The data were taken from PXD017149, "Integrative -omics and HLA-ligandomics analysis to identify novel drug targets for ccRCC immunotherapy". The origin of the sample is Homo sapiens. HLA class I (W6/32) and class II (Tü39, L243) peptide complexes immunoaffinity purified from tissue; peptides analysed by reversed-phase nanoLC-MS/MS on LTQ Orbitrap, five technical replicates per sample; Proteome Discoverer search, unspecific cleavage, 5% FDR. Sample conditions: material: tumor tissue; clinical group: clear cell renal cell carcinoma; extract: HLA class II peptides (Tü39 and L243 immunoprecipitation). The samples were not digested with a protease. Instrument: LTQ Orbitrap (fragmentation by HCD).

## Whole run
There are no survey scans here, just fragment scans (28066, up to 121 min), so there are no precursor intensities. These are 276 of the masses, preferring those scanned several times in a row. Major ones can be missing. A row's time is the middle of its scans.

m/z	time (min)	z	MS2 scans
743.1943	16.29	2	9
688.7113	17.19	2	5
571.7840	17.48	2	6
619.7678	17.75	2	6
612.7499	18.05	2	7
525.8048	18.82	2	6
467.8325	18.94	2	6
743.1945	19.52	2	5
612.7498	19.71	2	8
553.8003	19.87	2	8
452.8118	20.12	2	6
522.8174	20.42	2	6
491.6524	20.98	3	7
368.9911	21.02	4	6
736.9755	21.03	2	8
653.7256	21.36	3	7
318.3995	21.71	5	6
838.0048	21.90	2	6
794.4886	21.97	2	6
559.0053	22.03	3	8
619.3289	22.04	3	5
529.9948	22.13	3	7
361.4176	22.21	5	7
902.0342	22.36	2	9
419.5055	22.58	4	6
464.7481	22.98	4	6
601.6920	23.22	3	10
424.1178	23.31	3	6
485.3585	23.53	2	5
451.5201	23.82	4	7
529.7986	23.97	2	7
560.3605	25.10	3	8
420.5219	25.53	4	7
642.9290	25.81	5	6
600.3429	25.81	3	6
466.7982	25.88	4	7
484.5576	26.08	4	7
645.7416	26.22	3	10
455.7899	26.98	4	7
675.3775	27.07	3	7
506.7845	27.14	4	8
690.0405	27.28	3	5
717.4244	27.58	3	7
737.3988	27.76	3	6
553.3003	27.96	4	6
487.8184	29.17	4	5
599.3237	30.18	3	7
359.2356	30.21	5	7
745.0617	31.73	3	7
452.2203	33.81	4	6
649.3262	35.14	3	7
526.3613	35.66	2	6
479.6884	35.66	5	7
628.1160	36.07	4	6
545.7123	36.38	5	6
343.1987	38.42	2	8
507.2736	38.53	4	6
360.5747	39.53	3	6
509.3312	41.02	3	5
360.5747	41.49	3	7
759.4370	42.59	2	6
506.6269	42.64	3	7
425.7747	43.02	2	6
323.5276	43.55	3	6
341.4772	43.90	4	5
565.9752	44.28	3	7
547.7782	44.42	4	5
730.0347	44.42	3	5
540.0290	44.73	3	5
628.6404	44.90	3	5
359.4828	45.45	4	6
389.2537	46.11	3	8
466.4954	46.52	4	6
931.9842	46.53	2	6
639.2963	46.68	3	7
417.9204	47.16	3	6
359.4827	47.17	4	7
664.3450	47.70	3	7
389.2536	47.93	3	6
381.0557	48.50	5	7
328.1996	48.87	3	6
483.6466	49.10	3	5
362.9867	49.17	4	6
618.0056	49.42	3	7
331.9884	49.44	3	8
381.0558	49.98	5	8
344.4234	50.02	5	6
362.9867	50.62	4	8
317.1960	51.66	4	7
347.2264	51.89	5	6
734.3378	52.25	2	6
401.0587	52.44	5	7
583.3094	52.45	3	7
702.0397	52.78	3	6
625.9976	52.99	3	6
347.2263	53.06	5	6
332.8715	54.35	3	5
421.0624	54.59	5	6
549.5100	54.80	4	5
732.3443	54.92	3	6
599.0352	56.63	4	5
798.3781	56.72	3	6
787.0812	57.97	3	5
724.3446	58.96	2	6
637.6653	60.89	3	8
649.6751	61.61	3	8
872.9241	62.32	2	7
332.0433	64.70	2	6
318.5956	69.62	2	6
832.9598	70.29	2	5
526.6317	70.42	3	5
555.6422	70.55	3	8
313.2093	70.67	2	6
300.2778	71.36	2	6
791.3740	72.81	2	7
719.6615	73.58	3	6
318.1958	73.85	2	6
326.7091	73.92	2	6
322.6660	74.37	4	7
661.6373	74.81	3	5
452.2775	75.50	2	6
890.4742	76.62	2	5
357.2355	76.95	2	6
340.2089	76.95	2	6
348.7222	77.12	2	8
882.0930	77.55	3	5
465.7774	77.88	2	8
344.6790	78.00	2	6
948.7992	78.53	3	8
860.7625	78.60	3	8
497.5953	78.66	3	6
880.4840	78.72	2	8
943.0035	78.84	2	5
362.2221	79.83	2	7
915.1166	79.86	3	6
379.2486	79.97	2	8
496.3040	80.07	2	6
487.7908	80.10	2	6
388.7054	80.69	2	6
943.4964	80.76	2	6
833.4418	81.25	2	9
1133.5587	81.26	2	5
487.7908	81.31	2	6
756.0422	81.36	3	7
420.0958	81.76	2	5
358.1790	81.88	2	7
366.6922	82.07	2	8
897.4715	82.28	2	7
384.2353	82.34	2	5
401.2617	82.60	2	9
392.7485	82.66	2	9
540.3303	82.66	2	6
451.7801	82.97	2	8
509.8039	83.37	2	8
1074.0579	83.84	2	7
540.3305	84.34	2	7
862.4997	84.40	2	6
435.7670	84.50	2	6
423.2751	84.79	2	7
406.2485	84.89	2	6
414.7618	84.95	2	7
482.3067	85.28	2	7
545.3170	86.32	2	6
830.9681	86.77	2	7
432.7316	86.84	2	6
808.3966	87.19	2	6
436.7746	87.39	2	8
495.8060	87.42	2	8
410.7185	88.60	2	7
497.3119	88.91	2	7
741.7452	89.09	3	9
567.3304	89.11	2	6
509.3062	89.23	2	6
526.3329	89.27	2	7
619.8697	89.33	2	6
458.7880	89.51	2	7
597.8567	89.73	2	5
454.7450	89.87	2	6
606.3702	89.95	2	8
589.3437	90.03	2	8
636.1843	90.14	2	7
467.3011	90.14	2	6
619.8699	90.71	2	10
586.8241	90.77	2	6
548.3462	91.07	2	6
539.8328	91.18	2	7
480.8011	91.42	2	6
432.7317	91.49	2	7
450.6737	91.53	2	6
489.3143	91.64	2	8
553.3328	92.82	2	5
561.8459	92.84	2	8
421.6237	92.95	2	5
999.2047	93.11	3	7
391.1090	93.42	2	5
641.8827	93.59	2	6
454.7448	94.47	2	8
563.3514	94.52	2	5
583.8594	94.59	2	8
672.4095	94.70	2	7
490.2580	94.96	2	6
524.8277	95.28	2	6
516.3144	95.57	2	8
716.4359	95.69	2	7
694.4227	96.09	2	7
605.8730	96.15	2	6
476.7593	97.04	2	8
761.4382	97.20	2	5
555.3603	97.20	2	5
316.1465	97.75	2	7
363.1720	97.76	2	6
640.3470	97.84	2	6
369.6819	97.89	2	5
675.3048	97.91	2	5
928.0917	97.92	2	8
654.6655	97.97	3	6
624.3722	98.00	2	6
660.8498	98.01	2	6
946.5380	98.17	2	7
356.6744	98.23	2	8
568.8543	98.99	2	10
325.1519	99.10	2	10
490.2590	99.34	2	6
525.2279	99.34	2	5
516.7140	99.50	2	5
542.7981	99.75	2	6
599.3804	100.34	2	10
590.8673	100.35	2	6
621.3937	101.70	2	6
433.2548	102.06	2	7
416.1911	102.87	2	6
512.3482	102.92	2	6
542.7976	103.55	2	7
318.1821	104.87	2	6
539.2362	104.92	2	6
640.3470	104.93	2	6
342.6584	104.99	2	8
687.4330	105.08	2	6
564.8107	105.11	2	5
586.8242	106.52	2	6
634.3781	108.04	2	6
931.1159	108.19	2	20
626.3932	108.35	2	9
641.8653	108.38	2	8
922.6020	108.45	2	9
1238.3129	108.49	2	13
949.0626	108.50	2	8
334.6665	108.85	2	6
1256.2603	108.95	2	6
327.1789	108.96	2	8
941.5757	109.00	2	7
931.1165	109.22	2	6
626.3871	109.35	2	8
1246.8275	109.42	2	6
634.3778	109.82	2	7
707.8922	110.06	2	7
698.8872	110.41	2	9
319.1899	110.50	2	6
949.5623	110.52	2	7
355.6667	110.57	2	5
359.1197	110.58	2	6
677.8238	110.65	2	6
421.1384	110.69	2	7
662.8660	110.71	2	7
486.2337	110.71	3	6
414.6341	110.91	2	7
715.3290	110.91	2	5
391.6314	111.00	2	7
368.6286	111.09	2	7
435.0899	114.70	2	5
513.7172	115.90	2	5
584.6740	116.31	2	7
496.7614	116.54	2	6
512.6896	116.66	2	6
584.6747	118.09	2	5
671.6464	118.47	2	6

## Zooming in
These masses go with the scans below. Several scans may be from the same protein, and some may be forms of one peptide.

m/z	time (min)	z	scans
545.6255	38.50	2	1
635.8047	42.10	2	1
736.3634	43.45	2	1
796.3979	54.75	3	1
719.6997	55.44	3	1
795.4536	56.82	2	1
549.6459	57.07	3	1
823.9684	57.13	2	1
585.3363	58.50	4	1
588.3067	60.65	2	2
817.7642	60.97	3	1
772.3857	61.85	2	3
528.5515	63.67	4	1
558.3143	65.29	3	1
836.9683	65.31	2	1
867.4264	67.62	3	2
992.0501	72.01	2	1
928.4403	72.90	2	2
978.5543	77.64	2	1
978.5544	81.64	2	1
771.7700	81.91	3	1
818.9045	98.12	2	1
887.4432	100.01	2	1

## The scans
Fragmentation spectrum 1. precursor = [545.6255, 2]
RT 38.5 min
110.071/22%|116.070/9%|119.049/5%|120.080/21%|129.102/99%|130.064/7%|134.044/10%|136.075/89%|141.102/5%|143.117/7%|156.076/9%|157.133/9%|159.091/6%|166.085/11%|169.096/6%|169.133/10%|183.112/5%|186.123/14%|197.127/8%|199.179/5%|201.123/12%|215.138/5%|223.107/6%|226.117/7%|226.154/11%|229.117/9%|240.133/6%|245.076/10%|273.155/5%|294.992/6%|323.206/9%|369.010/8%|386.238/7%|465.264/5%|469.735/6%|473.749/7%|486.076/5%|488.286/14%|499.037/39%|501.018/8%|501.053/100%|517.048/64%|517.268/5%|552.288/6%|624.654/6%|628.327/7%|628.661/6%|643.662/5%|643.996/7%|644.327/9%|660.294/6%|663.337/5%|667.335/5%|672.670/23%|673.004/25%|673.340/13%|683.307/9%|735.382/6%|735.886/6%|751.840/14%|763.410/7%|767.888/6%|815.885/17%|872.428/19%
Candidate peptides: unidentified

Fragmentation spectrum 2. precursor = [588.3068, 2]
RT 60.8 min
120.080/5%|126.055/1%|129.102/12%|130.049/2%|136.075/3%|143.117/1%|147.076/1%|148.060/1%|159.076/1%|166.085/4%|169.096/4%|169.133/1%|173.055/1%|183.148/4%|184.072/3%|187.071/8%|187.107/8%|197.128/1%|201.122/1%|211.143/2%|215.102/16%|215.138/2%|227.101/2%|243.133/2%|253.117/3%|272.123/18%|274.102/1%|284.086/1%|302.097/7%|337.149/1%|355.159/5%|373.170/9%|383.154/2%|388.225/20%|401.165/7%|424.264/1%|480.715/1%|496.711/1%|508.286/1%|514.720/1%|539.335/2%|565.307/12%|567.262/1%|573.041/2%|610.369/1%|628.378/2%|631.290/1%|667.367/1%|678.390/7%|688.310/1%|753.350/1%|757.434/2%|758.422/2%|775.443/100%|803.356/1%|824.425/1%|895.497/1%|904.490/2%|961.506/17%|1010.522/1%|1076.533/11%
Candidate peptides:
  VDGEPLGRVSF: 99%
Protein: Peptidyl-prolyl cis-trans isomerase A (PPIA, P62937)
Annotation:
mz,ion
120.080,imm F
159.076,internal GE-CO
166.085,y1
173.055,internal DG
183.148,internal PL-CO
187.071,internal GE
187.107,a2
211.143,internal PL
215.102,b2
227.101,internal EP
253.117,y2
272.123,b3
284.086,internal DGE-H2O
302.097,internal DGE
373.170,a4
383.154,b4-H2O
388.225,y7^2
401.165,b4
424.264,internal PLGR
508.286,y4
565.307,y5
610.369,internal PLGRVS
678.390,y6
757.434,y7-H2O
758.422,y7-NH3
775.443,y7
824.425,b8
904.490,y8
961.506,y9
1010.522,b10
1076.533,y10

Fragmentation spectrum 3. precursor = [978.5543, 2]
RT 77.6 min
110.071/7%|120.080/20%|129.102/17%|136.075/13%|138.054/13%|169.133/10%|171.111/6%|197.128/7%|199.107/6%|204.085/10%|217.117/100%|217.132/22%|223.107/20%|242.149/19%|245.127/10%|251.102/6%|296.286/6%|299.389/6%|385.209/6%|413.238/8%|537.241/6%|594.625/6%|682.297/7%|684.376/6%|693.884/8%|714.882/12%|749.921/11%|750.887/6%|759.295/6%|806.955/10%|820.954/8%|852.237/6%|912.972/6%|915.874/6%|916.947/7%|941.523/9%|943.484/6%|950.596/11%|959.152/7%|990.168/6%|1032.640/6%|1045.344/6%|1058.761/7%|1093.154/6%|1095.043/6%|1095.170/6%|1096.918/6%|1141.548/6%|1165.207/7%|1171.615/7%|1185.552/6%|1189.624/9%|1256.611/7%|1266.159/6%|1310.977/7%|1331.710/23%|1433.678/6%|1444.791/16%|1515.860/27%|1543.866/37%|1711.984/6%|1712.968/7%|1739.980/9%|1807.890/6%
Candidate peptides:
  VALECLRVFGTLLQPVTP: 90%
Protein: Methionine--tRNA ligase, mitochondrial (MARS2, Q96GW9)
Annotation:
mz,ion
120.080,imm F
171.111,b2
199.107,y2-H2O
217.117,y2
413.238,b4
820.954,b15^2
1171.615,b11-H2O
1189.624,b11
1515.860,a14
1543.866,b14
1711.984,a16
1739.980,b16

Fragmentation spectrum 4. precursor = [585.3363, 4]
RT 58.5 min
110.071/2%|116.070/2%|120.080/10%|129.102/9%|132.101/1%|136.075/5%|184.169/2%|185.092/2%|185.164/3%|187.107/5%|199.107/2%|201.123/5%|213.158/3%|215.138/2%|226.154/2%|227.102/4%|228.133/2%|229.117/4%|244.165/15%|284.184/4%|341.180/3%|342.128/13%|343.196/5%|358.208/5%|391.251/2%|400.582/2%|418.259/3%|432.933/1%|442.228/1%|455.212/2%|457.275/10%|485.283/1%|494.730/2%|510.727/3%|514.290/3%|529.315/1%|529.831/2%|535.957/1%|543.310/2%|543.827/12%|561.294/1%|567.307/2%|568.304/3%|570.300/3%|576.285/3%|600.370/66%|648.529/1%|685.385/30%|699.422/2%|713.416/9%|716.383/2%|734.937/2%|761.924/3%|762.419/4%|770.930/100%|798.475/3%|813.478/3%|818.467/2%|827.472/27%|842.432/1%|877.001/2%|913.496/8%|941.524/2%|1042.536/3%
Candidate peptides:
  ARKIGARVYALPEDLVEVNPK: 99%
Protein: Plastin-2 (LCP1, P13796)
Annotation:
mz,ion
129.102,y1-H2O
136.075,imm Y
185.164,internal LV-CO
199.107,internal PE-CO
201.123,internal DL-CO
213.158,internal LV
226.154,y2-H2O
227.102,internal PE
229.117,internal DL
244.165,y2
341.180,y3-NH3
342.128,internal PED
343.196,y6^2
358.208,y3
400.582,b11^3
432.933,b12^3
442.228,internal VEVN
455.212,internal LPED
457.275,y4
514.290,b14^3
543.827,b10^2
561.294,y10-H2O^2
568.304,y5-H2O
570.300,y10^2
600.370,b11^2
685.385,y6
713.416,b13^2
761.924,b14-H2O^2
762.419,b14-NH3^2
770.930,b14^2
798.475,y7
818.467,b15-H2O^2
827.472,b15^2
877.001,b16^2
913.496,y8
941.524,b17^2
1042.536,y9

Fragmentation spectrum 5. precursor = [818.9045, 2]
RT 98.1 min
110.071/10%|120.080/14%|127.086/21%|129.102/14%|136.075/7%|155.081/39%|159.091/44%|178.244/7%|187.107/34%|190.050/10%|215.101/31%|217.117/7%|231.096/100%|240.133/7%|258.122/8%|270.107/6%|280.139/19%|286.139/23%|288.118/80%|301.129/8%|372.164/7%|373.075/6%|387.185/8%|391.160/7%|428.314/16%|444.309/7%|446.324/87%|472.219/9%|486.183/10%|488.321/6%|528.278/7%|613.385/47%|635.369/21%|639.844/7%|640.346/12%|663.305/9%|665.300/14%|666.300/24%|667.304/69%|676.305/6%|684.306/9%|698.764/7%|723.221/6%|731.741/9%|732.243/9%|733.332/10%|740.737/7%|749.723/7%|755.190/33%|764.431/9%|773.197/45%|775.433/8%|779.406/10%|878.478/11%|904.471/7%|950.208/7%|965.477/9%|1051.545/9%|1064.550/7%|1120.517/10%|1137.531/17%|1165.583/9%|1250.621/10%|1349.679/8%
Candidate peptides:
  DVAWNFEKFLVGPD: 99%
Protein: Glutathione peroxidase 1 (GPX1, P07203)
Annotation:
mz,ion
120.080,imm F
159.091,imm W
187.107,a2
215.101,b2
231.096,y2
270.107,y3-H2O
286.139,b3
288.118,y3
372.164,internal AWN
387.185,y4
391.160,internal NFE
472.219,b4
488.321,internal KFLV
733.332,b6
775.433,y7
904.471,y8
1051.545,y9
1120.517,b9-NH3
1137.531,b9
1165.583,y10
1250.621,b10
1349.679,b11

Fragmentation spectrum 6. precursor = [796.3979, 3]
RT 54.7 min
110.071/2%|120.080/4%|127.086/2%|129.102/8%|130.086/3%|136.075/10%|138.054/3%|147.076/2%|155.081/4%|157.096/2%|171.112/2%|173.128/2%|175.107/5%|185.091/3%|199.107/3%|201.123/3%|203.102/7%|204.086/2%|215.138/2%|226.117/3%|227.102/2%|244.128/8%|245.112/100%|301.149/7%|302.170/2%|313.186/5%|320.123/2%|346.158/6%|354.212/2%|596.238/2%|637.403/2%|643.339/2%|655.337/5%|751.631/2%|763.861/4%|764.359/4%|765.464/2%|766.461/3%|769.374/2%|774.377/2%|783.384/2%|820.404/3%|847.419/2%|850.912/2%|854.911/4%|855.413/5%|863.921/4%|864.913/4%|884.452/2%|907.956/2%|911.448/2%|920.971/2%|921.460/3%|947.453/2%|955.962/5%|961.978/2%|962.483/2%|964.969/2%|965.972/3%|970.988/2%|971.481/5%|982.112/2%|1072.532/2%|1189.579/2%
Candidate peptides:
  TTPSKQSNNKYAASSYLSLTPE: 90%
Protein: Immunoglobulin lambda constant 2 (IGLC2, P0DOY2) (or a close relative)
Annotation:
mz,ion
136.075,imm Y
171.112,internal TP-CO
173.128,internal LS-CO
175.107,a2
185.091,b2-H2O
199.107,internal TP
201.123,internal LS
203.102,b2
215.138,internal LT
227.102,y2-H2O
245.112,y2
302.170,internal SLT
313.186,internal PSK
346.158,y3
643.339,b6
763.861,y14-NH3^2
764.359,y14-NH3^2 M+1
774.377,b15-H2O^2
783.384,b15^2
820.404,y15-H2O^2
863.921,y16-H2O^2
864.913,b16^2
921.460,b17^2
955.962,b18-H2O^2
964.969,b18^2

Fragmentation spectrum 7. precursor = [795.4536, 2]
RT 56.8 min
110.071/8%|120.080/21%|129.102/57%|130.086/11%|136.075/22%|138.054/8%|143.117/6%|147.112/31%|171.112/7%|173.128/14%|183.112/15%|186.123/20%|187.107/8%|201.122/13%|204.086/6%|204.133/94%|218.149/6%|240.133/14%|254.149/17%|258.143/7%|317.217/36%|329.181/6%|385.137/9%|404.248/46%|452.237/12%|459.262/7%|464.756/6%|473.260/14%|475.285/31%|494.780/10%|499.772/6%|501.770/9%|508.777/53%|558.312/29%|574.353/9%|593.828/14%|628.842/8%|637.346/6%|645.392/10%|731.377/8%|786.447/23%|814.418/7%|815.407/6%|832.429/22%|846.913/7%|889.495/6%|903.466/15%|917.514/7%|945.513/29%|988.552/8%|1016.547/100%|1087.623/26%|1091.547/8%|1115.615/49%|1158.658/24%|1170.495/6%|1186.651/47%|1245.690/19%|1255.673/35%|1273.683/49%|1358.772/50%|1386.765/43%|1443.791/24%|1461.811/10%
Candidate peptides:
  IGGPRSYTIAVASLGK: 99%
Protein: Alpha-galactosidase A (GLA, P06280)
Annotation:
mz,ion
129.102,y1-H2O
130.086,y1-NH3
136.075,imm Y
143.117,a2
147.112,y1
171.112,b2
173.128,internal SL-CO
183.112,internal SL-H2O
186.123,y2-H2O
187.107,y2-NH3
201.122,internal SL
204.133,y2
240.133,internal VAS-H2O
258.143,internal VAS
317.217,y3
329.181,internal AVAS
404.248,y4
473.260,b9^2
475.285,y5
499.772,b10-H2O^2
508.777,b10^2
558.312,b11^2
574.353,y6
593.828,b12^2
637.346,b13^2
645.392,y7
731.377,b7
786.447,prec-H2O^2
814.418,b8-H2O
815.407,b8-NH3
832.429,b8
917.514,a9
945.513,b9
988.552,a10
1016.547,b10
1087.623,a11
1115.615,b11
1158.658,a12
1186.651,b12
1245.690,a13
1255.673,b13-H2O
1273.683,b13
1358.772,a14
1386.765,b14
1443.791,b15

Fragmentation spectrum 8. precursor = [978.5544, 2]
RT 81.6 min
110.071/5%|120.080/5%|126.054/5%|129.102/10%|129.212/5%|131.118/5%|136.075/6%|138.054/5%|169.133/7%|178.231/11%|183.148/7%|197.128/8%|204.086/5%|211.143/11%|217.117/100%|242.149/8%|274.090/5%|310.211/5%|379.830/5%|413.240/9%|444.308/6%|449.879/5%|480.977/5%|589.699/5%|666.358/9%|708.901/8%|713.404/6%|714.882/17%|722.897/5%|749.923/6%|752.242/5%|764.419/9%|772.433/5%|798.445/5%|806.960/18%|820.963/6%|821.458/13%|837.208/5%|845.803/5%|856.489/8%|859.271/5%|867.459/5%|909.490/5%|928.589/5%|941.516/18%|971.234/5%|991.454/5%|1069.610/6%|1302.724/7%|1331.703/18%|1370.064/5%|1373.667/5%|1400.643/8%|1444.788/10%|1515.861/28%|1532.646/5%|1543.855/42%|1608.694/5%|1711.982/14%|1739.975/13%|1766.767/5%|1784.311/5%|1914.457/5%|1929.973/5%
The same precursor as scan 3, but 4 min later. Recurring here: that scan's b4, b14, b15^2, b16 and y2.
Candidate peptides:
  VALECLRVFGTLLQPVTP: 90%
Protein: Methionine--tRNA ligase, mitochondrial (MARS2, Q96GW9)
Annotation:
mz,ion
120.080,imm F
217.117,y2
413.240,b4
772.433,b14^2
820.963,b15^2
867.459,b8-NH3
1302.724,b12
1515.861,a14
1543.855,b14
1711.982,a16
1739.975,b16

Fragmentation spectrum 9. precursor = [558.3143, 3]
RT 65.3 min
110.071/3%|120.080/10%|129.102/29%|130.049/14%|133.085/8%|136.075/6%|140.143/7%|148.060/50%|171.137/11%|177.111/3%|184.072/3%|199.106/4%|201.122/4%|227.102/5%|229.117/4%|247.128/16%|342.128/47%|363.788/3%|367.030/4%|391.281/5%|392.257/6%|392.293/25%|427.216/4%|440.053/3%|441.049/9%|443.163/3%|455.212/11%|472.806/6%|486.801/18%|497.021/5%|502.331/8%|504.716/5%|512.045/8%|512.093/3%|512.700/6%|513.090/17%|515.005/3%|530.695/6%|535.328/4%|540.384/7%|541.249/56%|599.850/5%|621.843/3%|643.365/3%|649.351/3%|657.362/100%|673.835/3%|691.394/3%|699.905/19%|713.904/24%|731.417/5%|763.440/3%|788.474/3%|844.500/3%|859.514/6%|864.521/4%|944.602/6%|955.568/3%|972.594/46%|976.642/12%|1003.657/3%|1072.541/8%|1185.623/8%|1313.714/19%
Candidate peptides:
  KIGARVYALPEDLVE: 99%
Protein: Plastin-2 (LCP1, P13796)
Annotation:
mz,ion
130.049,y1-H2O
136.075,imm Y
148.060,y1
177.111,b4-NH3^2
199.106,internal PE-CO
227.102,internal PE
229.117,y2-H2O
247.128,y2
342.128,internal PED
455.212,internal LPED
486.801,b9^2
535.328,b10^2
599.850,b11^2
657.362,b12^2
713.904,b13^2
763.440,b14^2
788.474,b7
859.514,b8
944.602,a9
955.568,b9-NH3
972.594,b9
1313.714,b12

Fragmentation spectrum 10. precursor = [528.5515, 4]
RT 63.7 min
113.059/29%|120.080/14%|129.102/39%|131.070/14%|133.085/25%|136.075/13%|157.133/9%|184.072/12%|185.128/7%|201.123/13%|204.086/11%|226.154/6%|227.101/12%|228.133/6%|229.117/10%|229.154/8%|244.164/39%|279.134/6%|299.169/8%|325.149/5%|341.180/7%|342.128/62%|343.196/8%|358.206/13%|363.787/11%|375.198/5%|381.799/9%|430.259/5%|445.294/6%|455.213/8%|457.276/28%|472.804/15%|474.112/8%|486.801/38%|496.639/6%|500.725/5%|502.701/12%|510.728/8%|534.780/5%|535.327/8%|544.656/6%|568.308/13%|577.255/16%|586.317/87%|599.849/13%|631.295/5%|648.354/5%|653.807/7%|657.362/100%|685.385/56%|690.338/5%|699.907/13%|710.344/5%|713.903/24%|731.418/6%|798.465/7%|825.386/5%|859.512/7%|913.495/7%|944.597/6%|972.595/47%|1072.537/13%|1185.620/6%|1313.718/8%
Against scan 4, this peptide measures about 227.14 Da lighter. Shared peaks include that scan's y2, y3, y4, y6, y6^2, y7 and y8. Shifted by that mass, divided by the ion's charge: that scan's b10^2 to 430.259 (b8^2 here), b11^2 to 486.801 (b9^2 here), b13^2 to 599.849 (b11^2 here), b14^2 to 657.362 (b12^2 here), b15^2 to 713.903 (b13^2 here).
Candidate peptides:
  KIGARVYALPEDLVEVNPK: 99%
Protein: Plastin-2 (LCP1, P13796)
Annotation:
mz,ion
129.102,y1-H2O
136.075,imm Y
157.133,internal AL-CO
185.128,internal AL
201.123,internal DL-CO
226.154,y2-H2O
227.101,internal PE
229.117,internal DL
244.164,y2
341.180,y3-NH3
342.128,internal PED
343.196,y6^2
358.206,y3
430.259,b8^2
455.213,internal LPED
457.276,y4
486.801,b9^2
535.327,b10^2
568.308,y5-H2O
586.317,y5
599.849,b11^2
648.354,b12-H2O^2
657.362,b12^2
685.385,y6
713.903,b13^2
798.465,y7
859.512,b8
913.495,y8
944.597,a9
972.595,b9
1313.718,b12

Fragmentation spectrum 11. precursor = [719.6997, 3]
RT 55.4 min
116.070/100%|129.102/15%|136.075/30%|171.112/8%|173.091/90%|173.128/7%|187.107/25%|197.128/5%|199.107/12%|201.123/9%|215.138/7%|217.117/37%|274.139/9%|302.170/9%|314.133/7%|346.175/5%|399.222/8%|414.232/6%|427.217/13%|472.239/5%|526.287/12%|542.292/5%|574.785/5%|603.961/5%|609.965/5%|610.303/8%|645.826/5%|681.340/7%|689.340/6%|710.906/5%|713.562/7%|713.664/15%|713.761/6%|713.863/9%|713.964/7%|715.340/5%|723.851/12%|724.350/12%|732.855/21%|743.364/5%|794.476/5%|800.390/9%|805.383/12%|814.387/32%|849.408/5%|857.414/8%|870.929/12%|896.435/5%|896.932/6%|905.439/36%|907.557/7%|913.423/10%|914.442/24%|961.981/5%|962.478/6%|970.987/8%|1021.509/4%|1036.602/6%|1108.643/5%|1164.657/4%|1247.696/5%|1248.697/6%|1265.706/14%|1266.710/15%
Candidate peptides:
  TPSKQSNNKYAASSYLSLTP: 99%
Protein: Immunoglobulin lambda constant 2 (IGLC2, P0DOY2) (or a close relative)
Annotation:
mz,ion
116.070,y1
136.075,imm Y
171.112,a2
173.128,internal LS-CO
197.128,internal LT-H2O
199.107,b2
201.123,internal LS
215.138,internal LT
217.117,y2
302.170,internal SLT
399.222,y4-H2O
414.232,b4
542.292,b5
574.785,b10^2
610.303,b11^2
645.826,b12^2
689.340,b13^2
723.851,b14-H2O^2
724.350,b14-H2O^2 M+1
732.855,b14^2
743.364,b7
805.383,b15-H2O^2
814.387,b15^2
857.414,b8
870.929,b16^2
905.439,b17-H2O^2
914.442,b17^2
961.981,b18-H2O^2
962.478,b18-NH3^2
970.987,b18^2
1021.509,b19^2
Likely also present: PSEIVPETNPTSPA, 2+, precursor 719.86. Ions: y2 187.107, y3 274.139, b3 314.133, b4 427.217, y5 472.239, b5 526.287, y9 913.423

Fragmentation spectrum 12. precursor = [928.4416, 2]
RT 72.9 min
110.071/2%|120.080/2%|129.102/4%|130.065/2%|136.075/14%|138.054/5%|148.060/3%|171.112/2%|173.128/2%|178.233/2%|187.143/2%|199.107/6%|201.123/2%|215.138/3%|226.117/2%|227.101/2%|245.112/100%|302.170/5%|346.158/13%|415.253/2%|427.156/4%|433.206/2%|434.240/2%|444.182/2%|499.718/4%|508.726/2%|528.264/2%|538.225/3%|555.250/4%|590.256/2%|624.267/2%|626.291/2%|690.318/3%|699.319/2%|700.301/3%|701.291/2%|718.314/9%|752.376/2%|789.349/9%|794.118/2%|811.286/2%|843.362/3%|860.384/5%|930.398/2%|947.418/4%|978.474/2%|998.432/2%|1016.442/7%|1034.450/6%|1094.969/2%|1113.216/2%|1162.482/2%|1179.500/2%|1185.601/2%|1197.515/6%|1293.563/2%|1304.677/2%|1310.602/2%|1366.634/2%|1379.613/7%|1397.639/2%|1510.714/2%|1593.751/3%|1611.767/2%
Against scan 6, the neutral mass is about 531.30 Da lighter. The peaks in common include that scan's y2 and y3. Moved by the same mass, divided by the ion's charge: that scan's b18^2 to 699.319 (b13^2 here).
Candidate peptides:
  [-17.0265]-QSNNKYAASSYLSLTPE: 99%
Protein: Immunoglobulin lambda constant 2 (IGLC2, P0DOY2) (or a close relative)
Annotation:
mz,ion
136.075,imm Y
148.060,y1
171.112,internal TP-CO
173.128,internal LS-CO
187.143,internal LT-CO
199.107,internal TP
201.123,internal LS
215.138,internal LT
227.101,y2-H2O
245.112,y2
302.170,internal SLT
346.158,y3
415.253,internal LSLT
427.156,b4
434.240,internal KYAA
508.726,b10-H2O^2
528.264,y5-H2O
538.225,b5-NH3
555.250,b5
590.256,b11-H2O^2
690.318,b13-H2O^2
699.319,b13^2
700.301,b6-H2O
701.291,b6-NH3
718.314,b6
789.349,b7
843.362,b8-NH3
860.384,b8
930.398,b9-NH3
947.418,b9
978.474,y9-H2O
1016.442,b10-H2O
1034.450,b10
1179.500,b11-H2O
1197.515,b11
1293.563,b12-NH3
1310.602,b12
1379.613,b13-H2O
1397.639,b13
1510.714,b14
1593.751,b15-H2O
1611.767,b15

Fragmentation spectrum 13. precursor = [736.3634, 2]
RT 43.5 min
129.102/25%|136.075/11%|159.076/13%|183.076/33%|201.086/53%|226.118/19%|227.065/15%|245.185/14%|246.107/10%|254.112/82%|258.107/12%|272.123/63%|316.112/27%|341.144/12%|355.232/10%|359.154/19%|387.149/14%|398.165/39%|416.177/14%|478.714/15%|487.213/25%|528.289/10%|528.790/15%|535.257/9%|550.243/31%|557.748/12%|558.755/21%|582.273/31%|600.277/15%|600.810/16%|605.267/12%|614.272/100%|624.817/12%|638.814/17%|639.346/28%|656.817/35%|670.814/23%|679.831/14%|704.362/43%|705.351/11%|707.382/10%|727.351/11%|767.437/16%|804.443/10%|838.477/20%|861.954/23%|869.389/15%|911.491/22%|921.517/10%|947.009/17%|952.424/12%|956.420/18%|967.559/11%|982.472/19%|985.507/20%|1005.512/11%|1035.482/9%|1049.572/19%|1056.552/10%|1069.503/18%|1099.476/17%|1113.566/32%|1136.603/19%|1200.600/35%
Candidate peptides:
  [+42.0106]-ASASGAM[+15.9949]AKHEQIL: 99%
Protein: Vesicle-associated membrane protein-associated protein A (VAPA, Q9P0L0)
Annotation:
mz,ion
159.076,internal SA
183.076,b2-H2O
201.086,b2
245.185,y2
246.107,internal SAS
254.112,b3-H2O
258.107,internal EQ
272.123,b3
341.144,b4-H2O
355.232,y3-H2O
359.154,b4
398.165,b5-H2O
416.177,b5
487.213,b6
550.243,b11^2
605.267,b12-H2O^2
614.272,b12^2
639.346,y5
670.814,b13^2
679.831,y13^2
704.362,prec-CH4SO^2
727.351,prec-H2O^2
767.437,y6
838.477,y7
921.517,y8-CH4SO
952.424,b10-H2O
985.507,y8
1035.482,b11-CH4SO
1049.572,y10-CH4SO
1056.552,y9
1099.476,b11
1113.566,y10
1136.603,y11-CH4SO
1200.600,y11

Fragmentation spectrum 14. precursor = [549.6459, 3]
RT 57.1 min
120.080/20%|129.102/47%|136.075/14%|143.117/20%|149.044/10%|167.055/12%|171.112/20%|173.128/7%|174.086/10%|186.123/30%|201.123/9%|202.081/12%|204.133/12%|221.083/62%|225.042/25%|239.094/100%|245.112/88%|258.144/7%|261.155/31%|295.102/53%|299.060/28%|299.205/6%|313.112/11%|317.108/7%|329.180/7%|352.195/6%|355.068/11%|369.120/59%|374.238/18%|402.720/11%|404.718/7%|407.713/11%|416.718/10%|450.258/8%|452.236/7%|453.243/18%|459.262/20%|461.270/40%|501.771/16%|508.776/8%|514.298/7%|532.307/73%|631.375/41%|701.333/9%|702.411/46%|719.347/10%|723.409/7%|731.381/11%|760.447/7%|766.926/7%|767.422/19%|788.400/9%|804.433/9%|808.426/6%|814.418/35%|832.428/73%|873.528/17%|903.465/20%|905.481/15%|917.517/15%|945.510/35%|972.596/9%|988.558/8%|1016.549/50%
Against scan 7, this peptide measures about 57.02 Da heavier. The peaks in common include that scan's b2, b7, b8, b9, b10 and b10^2. Moved by the same mass: scan 7's y1 to 204.133 (y2 here), y2 to 261.155 (y3 here), y3 to 374.238 (y4 here), y4 to 461.270 (y5 here), y5 to 532.307 (y6 here).
Candidate peptides:
  IGGPRSYTIAVASLGKG: 99%
Protein: Alpha-galactosidase A (GLA, P06280)
Annotation:
mz,ion
136.075,imm Y
143.117,a2
171.112,b2
173.128,internal SL-CO
186.123,y2-H2O
201.123,internal SL
204.133,y2
258.144,y6-NH3^2
261.155,y3
299.205,internal LGK
329.180,internal AVAS
374.238,y4
407.713,b8-H2O^2
416.718,b8^2
450.258,y10-NH3^2
461.270,y5
508.776,b10^2
514.298,y6-H2O
532.307,y6
631.375,y7
702.411,y8
731.381,b7
767.422,y16^2
804.433,a8
814.418,b8-H2O
832.428,b8
917.517,a9
945.510,b9
988.558,a10
1016.549,b10

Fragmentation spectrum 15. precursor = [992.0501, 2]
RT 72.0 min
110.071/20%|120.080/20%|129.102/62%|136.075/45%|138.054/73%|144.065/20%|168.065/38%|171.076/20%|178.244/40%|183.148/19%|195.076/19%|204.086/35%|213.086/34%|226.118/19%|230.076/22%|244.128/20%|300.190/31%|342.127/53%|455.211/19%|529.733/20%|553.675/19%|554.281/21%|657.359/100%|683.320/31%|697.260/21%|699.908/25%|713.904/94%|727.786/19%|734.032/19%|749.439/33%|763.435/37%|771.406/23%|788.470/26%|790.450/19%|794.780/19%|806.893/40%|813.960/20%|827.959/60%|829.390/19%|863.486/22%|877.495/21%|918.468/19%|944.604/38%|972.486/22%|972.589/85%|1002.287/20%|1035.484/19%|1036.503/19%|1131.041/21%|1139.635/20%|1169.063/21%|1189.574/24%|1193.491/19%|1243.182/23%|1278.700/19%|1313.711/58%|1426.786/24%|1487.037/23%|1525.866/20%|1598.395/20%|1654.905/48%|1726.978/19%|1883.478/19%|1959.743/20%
Relative to scan 10, this peptide measures about 128.09 Da lighter. The peaks in common include scan 10's b9, b12, b12^2 and b13^2.
Candidate peptides:
  KIGARVYALPEDLVEVNP: 90%
Protein: Plastin-2 (LCP1, P13796)
Annotation:
mz,ion
136.075,imm Y
213.086,y2-NH3
342.127,internal PED
455.211,internal LPED
554.281,internal PEDLV
657.359,b12^2
683.320,internal PEDLVE
713.904,b13^2
763.435,b14^2
788.470,b7
827.959,b15^2
877.495,b16^2
972.589,b9
1313.711,b12
1426.786,b13
1525.866,b14
1654.905,b15

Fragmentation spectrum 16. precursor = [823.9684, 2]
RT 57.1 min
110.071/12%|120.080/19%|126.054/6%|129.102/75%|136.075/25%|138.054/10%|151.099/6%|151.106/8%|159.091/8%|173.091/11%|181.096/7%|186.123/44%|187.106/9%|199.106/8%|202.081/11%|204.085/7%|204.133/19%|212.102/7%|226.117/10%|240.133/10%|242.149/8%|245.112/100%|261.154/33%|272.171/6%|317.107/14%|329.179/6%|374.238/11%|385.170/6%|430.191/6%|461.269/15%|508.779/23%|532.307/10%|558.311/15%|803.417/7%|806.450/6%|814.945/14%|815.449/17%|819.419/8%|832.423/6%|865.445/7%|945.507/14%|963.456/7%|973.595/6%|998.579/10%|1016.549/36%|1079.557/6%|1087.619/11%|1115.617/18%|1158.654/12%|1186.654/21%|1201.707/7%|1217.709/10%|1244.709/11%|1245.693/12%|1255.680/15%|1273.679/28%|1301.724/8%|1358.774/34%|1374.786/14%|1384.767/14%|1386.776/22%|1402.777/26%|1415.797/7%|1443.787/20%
Same neutral mass as scan 14, in a different charge state and at about the same time. The peaks in common include that scan's b9, b10, b10^2, y2, y3, y4, y5 and y6.
Candidate peptides:
  IGGPRSYTIAVASLGKG: 99%
Protein: Alpha-galactosidase A (GLA, P06280)
Annotation:
mz,ion
136.075,imm Y
186.123,y2-H2O
187.106,y2-NH3
204.133,y2
212.102,internal GGP
242.149,internal AVA
261.154,y3
329.179,internal AVAS
374.238,y4
461.269,y5
508.779,b10^2
532.307,y6
558.311,b11^2
814.945,prec-H2O^2
815.449,prec-NH3^2
832.423,b8
945.507,b9
1016.549,b10
1087.619,a11
1115.617,b11
1158.654,a12
1186.654,b12
1245.693,a13
1255.680,b13-H2O
1273.679,b13
1358.774,a14
1386.776,b14
1402.777,y14-NH3
1415.797,a15
1443.787,b15

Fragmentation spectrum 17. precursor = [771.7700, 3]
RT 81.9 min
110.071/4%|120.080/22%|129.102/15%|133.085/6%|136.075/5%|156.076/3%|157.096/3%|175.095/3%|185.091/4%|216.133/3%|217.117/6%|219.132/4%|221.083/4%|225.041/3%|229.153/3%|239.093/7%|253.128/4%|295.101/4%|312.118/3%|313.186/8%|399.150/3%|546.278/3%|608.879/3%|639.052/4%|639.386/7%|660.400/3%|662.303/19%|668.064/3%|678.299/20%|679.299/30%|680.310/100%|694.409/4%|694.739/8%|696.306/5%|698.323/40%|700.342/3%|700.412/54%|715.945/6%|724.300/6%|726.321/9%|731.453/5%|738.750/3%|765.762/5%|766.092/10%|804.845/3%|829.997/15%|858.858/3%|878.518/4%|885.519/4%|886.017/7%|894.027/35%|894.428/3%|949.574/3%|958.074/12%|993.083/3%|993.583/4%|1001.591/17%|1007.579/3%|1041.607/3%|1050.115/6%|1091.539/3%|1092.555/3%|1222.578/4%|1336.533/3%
Candidate peptides:
  [+42.0106]-GDPSKQDILTIFKRLRSVPT: 90%
Protein: ADP-ribosylation factor GTPase-activating protein 3 (ARFGAP3, Q9NP61)
Annotation:
mz,ion
120.080,imm F
217.117,y2
312.118,b3
313.186,internal PSK
399.150,b4
608.879,y10^2
668.064,y17^3
700.412,y18^3
715.945,y12^2
765.762,prec-H2O^3
766.092,prec-NH3^3
829.997,y14^2
885.519,y15-NH3^2
886.017,y15-NH3^2 M+1
894.027,y15^2
958.074,y16^2
993.083,y17-NH3^2
993.583,y17-NH3^2 M+1
1001.591,y17^2
1041.607,y18-NH3^2
1050.115,y18^2

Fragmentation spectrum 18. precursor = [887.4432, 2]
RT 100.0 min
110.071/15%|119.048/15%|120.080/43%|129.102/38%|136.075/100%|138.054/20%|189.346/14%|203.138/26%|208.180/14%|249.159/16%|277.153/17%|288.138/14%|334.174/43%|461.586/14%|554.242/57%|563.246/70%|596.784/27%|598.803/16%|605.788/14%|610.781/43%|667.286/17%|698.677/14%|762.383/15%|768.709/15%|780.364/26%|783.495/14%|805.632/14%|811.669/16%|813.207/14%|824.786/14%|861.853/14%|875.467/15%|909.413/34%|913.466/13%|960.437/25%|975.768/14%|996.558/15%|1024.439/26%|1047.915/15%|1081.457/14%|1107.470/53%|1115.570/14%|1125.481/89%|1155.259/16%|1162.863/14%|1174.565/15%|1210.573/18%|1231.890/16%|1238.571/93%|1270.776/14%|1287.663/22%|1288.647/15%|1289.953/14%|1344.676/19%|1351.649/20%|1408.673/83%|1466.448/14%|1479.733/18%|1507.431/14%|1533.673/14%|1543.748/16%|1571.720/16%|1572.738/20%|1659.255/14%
Candidate peptides:
  RDM[+15.9949]FTLEDTLLGYLA: 99%
Protein: ADP-ribosyl cyclase/cyclic ADP-ribose hydrolase 1 (CD38, P28907)
Annotation:
mz,ion
120.080,imm F
136.075,imm Y
203.138,y2
249.159,internal YL-CO
277.153,internal YL
334.174,internal LGY
554.242,b9-H2O^2
563.246,b9^2
610.781,b10-H2O^2
667.286,b5
780.364,b6
909.413,b7
960.437,b8-CH4SO
1024.439,b8
1107.470,b9-H2O
1125.481,b9
1174.565,b10-CH4SO
1210.573,a10
1238.571,b10
1344.676,b12-CH4SO
1351.649,b11
1408.673,b12
1543.748,a13
1571.720,b13

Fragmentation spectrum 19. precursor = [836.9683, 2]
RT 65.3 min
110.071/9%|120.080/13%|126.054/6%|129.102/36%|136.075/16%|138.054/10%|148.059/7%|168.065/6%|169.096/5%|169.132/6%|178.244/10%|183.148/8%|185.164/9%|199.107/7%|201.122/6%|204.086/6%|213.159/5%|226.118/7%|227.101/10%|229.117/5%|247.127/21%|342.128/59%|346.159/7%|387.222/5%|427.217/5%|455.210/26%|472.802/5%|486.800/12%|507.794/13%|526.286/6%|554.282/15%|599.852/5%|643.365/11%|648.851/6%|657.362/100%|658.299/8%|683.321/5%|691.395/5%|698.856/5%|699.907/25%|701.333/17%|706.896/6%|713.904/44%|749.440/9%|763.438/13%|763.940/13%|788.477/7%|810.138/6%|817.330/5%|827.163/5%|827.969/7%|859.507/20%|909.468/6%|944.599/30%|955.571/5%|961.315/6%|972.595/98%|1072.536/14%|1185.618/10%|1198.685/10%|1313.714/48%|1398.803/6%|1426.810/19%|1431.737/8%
The same neutral mass as scan 9, at another charge and at about the same time. Recurring here: scan 9's b9^2, b11^2, b12, b12^2, b13^2, b14^2, y1 and y2.
Candidate peptides:
  KIGARVYALPEDLVE: 99%
Protein: Plastin-2 (LCP1, P13796)
Annotation:
mz,ion
136.075,imm Y
148.059,y1
185.164,internal LV-CO
199.107,internal PE-CO
213.159,internal LV
227.101,internal PE
229.117,y2-H2O
247.127,y2
342.128,internal PED
455.210,internal LPED
486.800,b9^2
554.282,internal PEDLV
599.852,b11^2
648.851,b12-NH3^2
657.362,b12^2
683.321,y6-H2O
701.333,y6
713.904,b13^2
763.438,b14^2
763.940,b14^2 M+1
788.477,b7
827.969,prec-H2O^2
859.507,b8
944.599,a9
955.571,b9-NH3
972.595,b9
1198.685,b11
1313.714,b12
1398.803,a13
1426.810,b13
1431.737,y13

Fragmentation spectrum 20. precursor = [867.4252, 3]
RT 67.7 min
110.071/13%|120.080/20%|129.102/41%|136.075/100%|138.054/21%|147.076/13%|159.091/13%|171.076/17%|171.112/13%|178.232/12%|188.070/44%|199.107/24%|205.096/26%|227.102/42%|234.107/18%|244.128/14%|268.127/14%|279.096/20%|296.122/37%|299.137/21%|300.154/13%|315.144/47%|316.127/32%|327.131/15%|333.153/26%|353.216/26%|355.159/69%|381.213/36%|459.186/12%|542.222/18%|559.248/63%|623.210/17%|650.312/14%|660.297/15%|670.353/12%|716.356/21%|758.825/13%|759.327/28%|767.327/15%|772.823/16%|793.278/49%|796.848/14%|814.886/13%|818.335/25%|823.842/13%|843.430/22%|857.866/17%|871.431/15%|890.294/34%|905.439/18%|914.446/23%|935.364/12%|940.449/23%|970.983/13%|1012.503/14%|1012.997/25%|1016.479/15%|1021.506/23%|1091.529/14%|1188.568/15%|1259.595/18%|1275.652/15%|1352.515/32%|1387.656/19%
Against scan 11, this peptide measures about 443.18 Da heavier. The peaks in common include that scan's b2, b17^2, b18^2 and b19^2. Moved by the same mass: scan 11's y1 to 559.248 (y4 here), y2 to 660.297 (y5 here).
Candidate peptides:
  TPSKQSNNKYAASSYLSLTPEQW: 90%
Protein: Immunoglobulin lambda constant 2 (IGLC2, P0DOY2) (or a close relative)
Annotation:
mz,ion
136.075,imm Y
159.091,imm W
171.112,a2
199.107,b2
205.096,y1
268.127,b3-H2O
315.144,y2-H2O
316.127,y2-NH3
333.153,y2
355.159,internal PEQ
542.222,y4-NH3
559.248,y4
660.297,y5
905.439,b17-H2O^2
914.446,b17^2
970.983,b18^2
1012.503,b19-H2O^2
1012.997,b19-NH3^2
1021.506,b19^2

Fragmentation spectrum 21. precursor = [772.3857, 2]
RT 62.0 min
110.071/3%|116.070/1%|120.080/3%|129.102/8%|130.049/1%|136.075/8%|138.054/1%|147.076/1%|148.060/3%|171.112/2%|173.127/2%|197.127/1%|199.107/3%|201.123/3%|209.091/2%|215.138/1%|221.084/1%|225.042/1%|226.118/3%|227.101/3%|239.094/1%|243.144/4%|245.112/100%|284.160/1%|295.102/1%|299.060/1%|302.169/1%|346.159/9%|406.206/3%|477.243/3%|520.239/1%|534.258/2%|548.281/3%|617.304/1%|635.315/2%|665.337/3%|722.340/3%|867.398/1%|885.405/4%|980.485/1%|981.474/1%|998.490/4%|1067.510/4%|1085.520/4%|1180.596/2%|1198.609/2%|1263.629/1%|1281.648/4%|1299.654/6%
Relative to scan 12, the neutral mass is about 312.11 Da lighter. Recurring here: that scan's y1, y2 and y3. Moved by the same mass: that scan's b5 to 243.144 (b2 here), b6 to 406.206 (b3 here), b7 to 477.243 (b4 here), b8 to 548.281 (b5 here), b9 to 635.315 (b6 here).
Candidate peptides:
  NKYAASSYLSLTPE: 99%
Protein: Immunoglobulin lambda constant 2 (IGLC2, P0DOY2) (or a close relative)
Annotation:
mz,ion
130.049,y1-H2O
136.075,imm Y
148.060,y1
171.112,internal TP-CO
173.127,internal LS-CO
197.127,internal LT-H2O
199.107,internal TP
201.123,internal LS
215.138,internal LT
226.118,b2-NH3
227.101,y2-H2O
243.144,b2
245.112,y2
284.160,internal SLT-H2O
302.169,internal SLT
346.159,y3
406.206,b3
477.243,b4
534.258,b10-H2O^2
548.281,b5
617.304,b6-H2O
635.315,b6
722.340,b7
867.398,b8-H2O
885.405,b8
980.485,b9-H2O
998.490,b9
1067.510,y10
1085.520,b10
1180.596,b11-H2O
1198.609,b11
1281.648,b12-H2O
1299.654,b12

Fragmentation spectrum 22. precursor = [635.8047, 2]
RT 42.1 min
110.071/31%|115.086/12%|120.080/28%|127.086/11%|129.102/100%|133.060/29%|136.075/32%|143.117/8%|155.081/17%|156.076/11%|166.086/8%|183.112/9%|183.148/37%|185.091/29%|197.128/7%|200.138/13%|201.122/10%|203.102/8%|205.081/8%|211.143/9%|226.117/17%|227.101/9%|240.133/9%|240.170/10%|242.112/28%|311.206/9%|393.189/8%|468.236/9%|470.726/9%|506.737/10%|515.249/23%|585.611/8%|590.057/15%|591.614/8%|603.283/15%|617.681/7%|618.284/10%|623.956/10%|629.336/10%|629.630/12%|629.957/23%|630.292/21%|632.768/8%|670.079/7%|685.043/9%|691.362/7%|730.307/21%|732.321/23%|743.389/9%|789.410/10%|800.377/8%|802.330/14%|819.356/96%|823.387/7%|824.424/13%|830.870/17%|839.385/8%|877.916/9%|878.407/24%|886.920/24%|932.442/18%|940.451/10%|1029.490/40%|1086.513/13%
Candidate peptides:
  [+42.0106]-AAGPISERNQDA: 99%
Protein: Splicing factor 3B subunit 4 (SF3B4, Q15427)
Annotation:
mz,ion
185.091,b2
205.081,y2
226.117,internal AGP
242.112,b3
506.737,y9-NH3^2
515.249,y9^2
603.283,y5
732.321,y6
802.330,y7-NH3
819.356,y7
824.424,b8
932.442,y8
1029.490,y9
1086.513,y10

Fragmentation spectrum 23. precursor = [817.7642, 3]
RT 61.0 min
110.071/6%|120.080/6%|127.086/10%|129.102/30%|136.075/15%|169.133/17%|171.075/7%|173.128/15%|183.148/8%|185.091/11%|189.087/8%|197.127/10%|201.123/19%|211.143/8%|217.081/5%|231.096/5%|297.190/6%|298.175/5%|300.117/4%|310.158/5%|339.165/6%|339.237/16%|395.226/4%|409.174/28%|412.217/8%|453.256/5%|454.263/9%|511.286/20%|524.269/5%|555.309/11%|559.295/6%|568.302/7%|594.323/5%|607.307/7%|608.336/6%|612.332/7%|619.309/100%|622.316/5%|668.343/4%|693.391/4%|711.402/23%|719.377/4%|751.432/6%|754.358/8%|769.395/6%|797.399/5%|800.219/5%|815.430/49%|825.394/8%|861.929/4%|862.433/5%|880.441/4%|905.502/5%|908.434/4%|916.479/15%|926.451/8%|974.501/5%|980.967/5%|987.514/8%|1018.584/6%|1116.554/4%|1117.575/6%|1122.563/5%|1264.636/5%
Candidate peptides:
  VTPAKDVPPLSETEATPVPIKDM[+15.9949]: 99%
Protein: Microtubule-associated protein 4 (MAP4, P27816)
Annotation:
mz,ion
169.133,internal VP-CO
173.128,a2
183.148,internal PL-CO
197.127,internal VP
201.123,b2
211.143,internal PL
217.081,y2-CH4SO
231.096,internal ET
297.190,internal PAK
298.175,b3
310.158,y5^2
339.237,internal PIK
395.226,internal PPLS
409.174,y3
412.217,internal PAKD
453.256,b9^2
454.263,internal PIKD
511.286,internal PAKDV
524.269,internal PPLSE
555.309,y5-CH4SO
594.323,b6-H2O
608.336,internal PAKDVP
612.332,b6
619.309,y5
693.391,b7-H2O
711.402,b7
751.432,y7-CH4SO
815.430,y7
861.929,y16-H2O^2
862.433,y16-H2O^2 M+1
905.502,b9
916.479,y8
987.514,y9
1018.584,b10
1116.554,y10

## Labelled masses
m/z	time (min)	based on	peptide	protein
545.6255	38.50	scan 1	unlabelled	-
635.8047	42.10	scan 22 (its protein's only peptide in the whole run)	[+42.0106]-AAGPISERNQDA	SF3B4 (rests on one peptide)
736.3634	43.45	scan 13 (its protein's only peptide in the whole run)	[+42.0106]-ASASGAM[+15.9949]AKHEQIL	VAPA (rests on one peptide)
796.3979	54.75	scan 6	TTPSKQSNNKYAASSYLSLTPE	IGLC2 (or a close relative)
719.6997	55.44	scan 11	TPSKQSNNKYAASSYLSLTP	IGLC2 (or a close relative)
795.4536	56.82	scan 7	IGGPRSYTIAVASLGK	GLA
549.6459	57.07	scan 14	IGGPRSYTIAVASLGKG	GLA
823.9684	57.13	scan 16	IGGPRSYTIAVASLGKG	GLA
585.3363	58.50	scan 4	ARKIGARVYALPEDLVEVNPK	LCP1
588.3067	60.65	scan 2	VDGEPLGRVSF	PPIA
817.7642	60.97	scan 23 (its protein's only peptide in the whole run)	VTPAKDVPPLSETEATPVPIKDM[+15.9949]	MAP4 (rests on one peptide)
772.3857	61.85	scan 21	NKYAASSYLSLTPE	IGLC2 (or a close relative)
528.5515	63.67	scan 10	KIGARVYALPEDLVEVNPK	LCP1
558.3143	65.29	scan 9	KIGARVYALPEDLVE	LCP1
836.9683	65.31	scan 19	KIGARVYALPEDLVE	LCP1
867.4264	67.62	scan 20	TPSKQSNNKYAASSYLSLTPEQW	IGLC2 (or a close relative)
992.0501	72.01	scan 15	KIGARVYALPEDLVEVNP	LCP1
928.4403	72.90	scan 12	[-17.0265]-QSNNKYAASSYLSLTPE	IGLC2 (or a close relative)
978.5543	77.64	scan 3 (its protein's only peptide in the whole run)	VALECLRVFGTLLQPVTP	MARS2 (rests on one peptide)
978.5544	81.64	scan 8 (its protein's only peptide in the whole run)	VALECLRVFGTLLQPVTP	MARS2 (rests on one peptide)
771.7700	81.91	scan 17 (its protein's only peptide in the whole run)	[+42.0106]-GDPSKQDILTIFKRLRSVPT	ARFGAP3 (rests on one peptide)
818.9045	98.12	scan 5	DVAWNFEKFLVGPD	GPX1
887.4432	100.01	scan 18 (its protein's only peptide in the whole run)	RDM[+15.9949]FTLEDTLLGYLA	CD38 (rests on one peptide)

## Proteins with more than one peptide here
- Scans 4, 9, 10, 15 and 19: 4 peptides of Plastin-2 (LCP1, P13796). These scans cover residues 590-610 of its 627 residues.
- Scans 6, 11, 12, 20 and 21: 5 peptides of Immunoglobulin lambda constant 2 (IGLC2, P0DOY2). These scans cover residues 56-79 of its 106 residues. Each could also come from a close relative.
- Scans 7, 14 and 16: 2 peptides of Alpha-galactosidase A (GLA, P06280). These scans cover residues 359-375 of its 429 residues.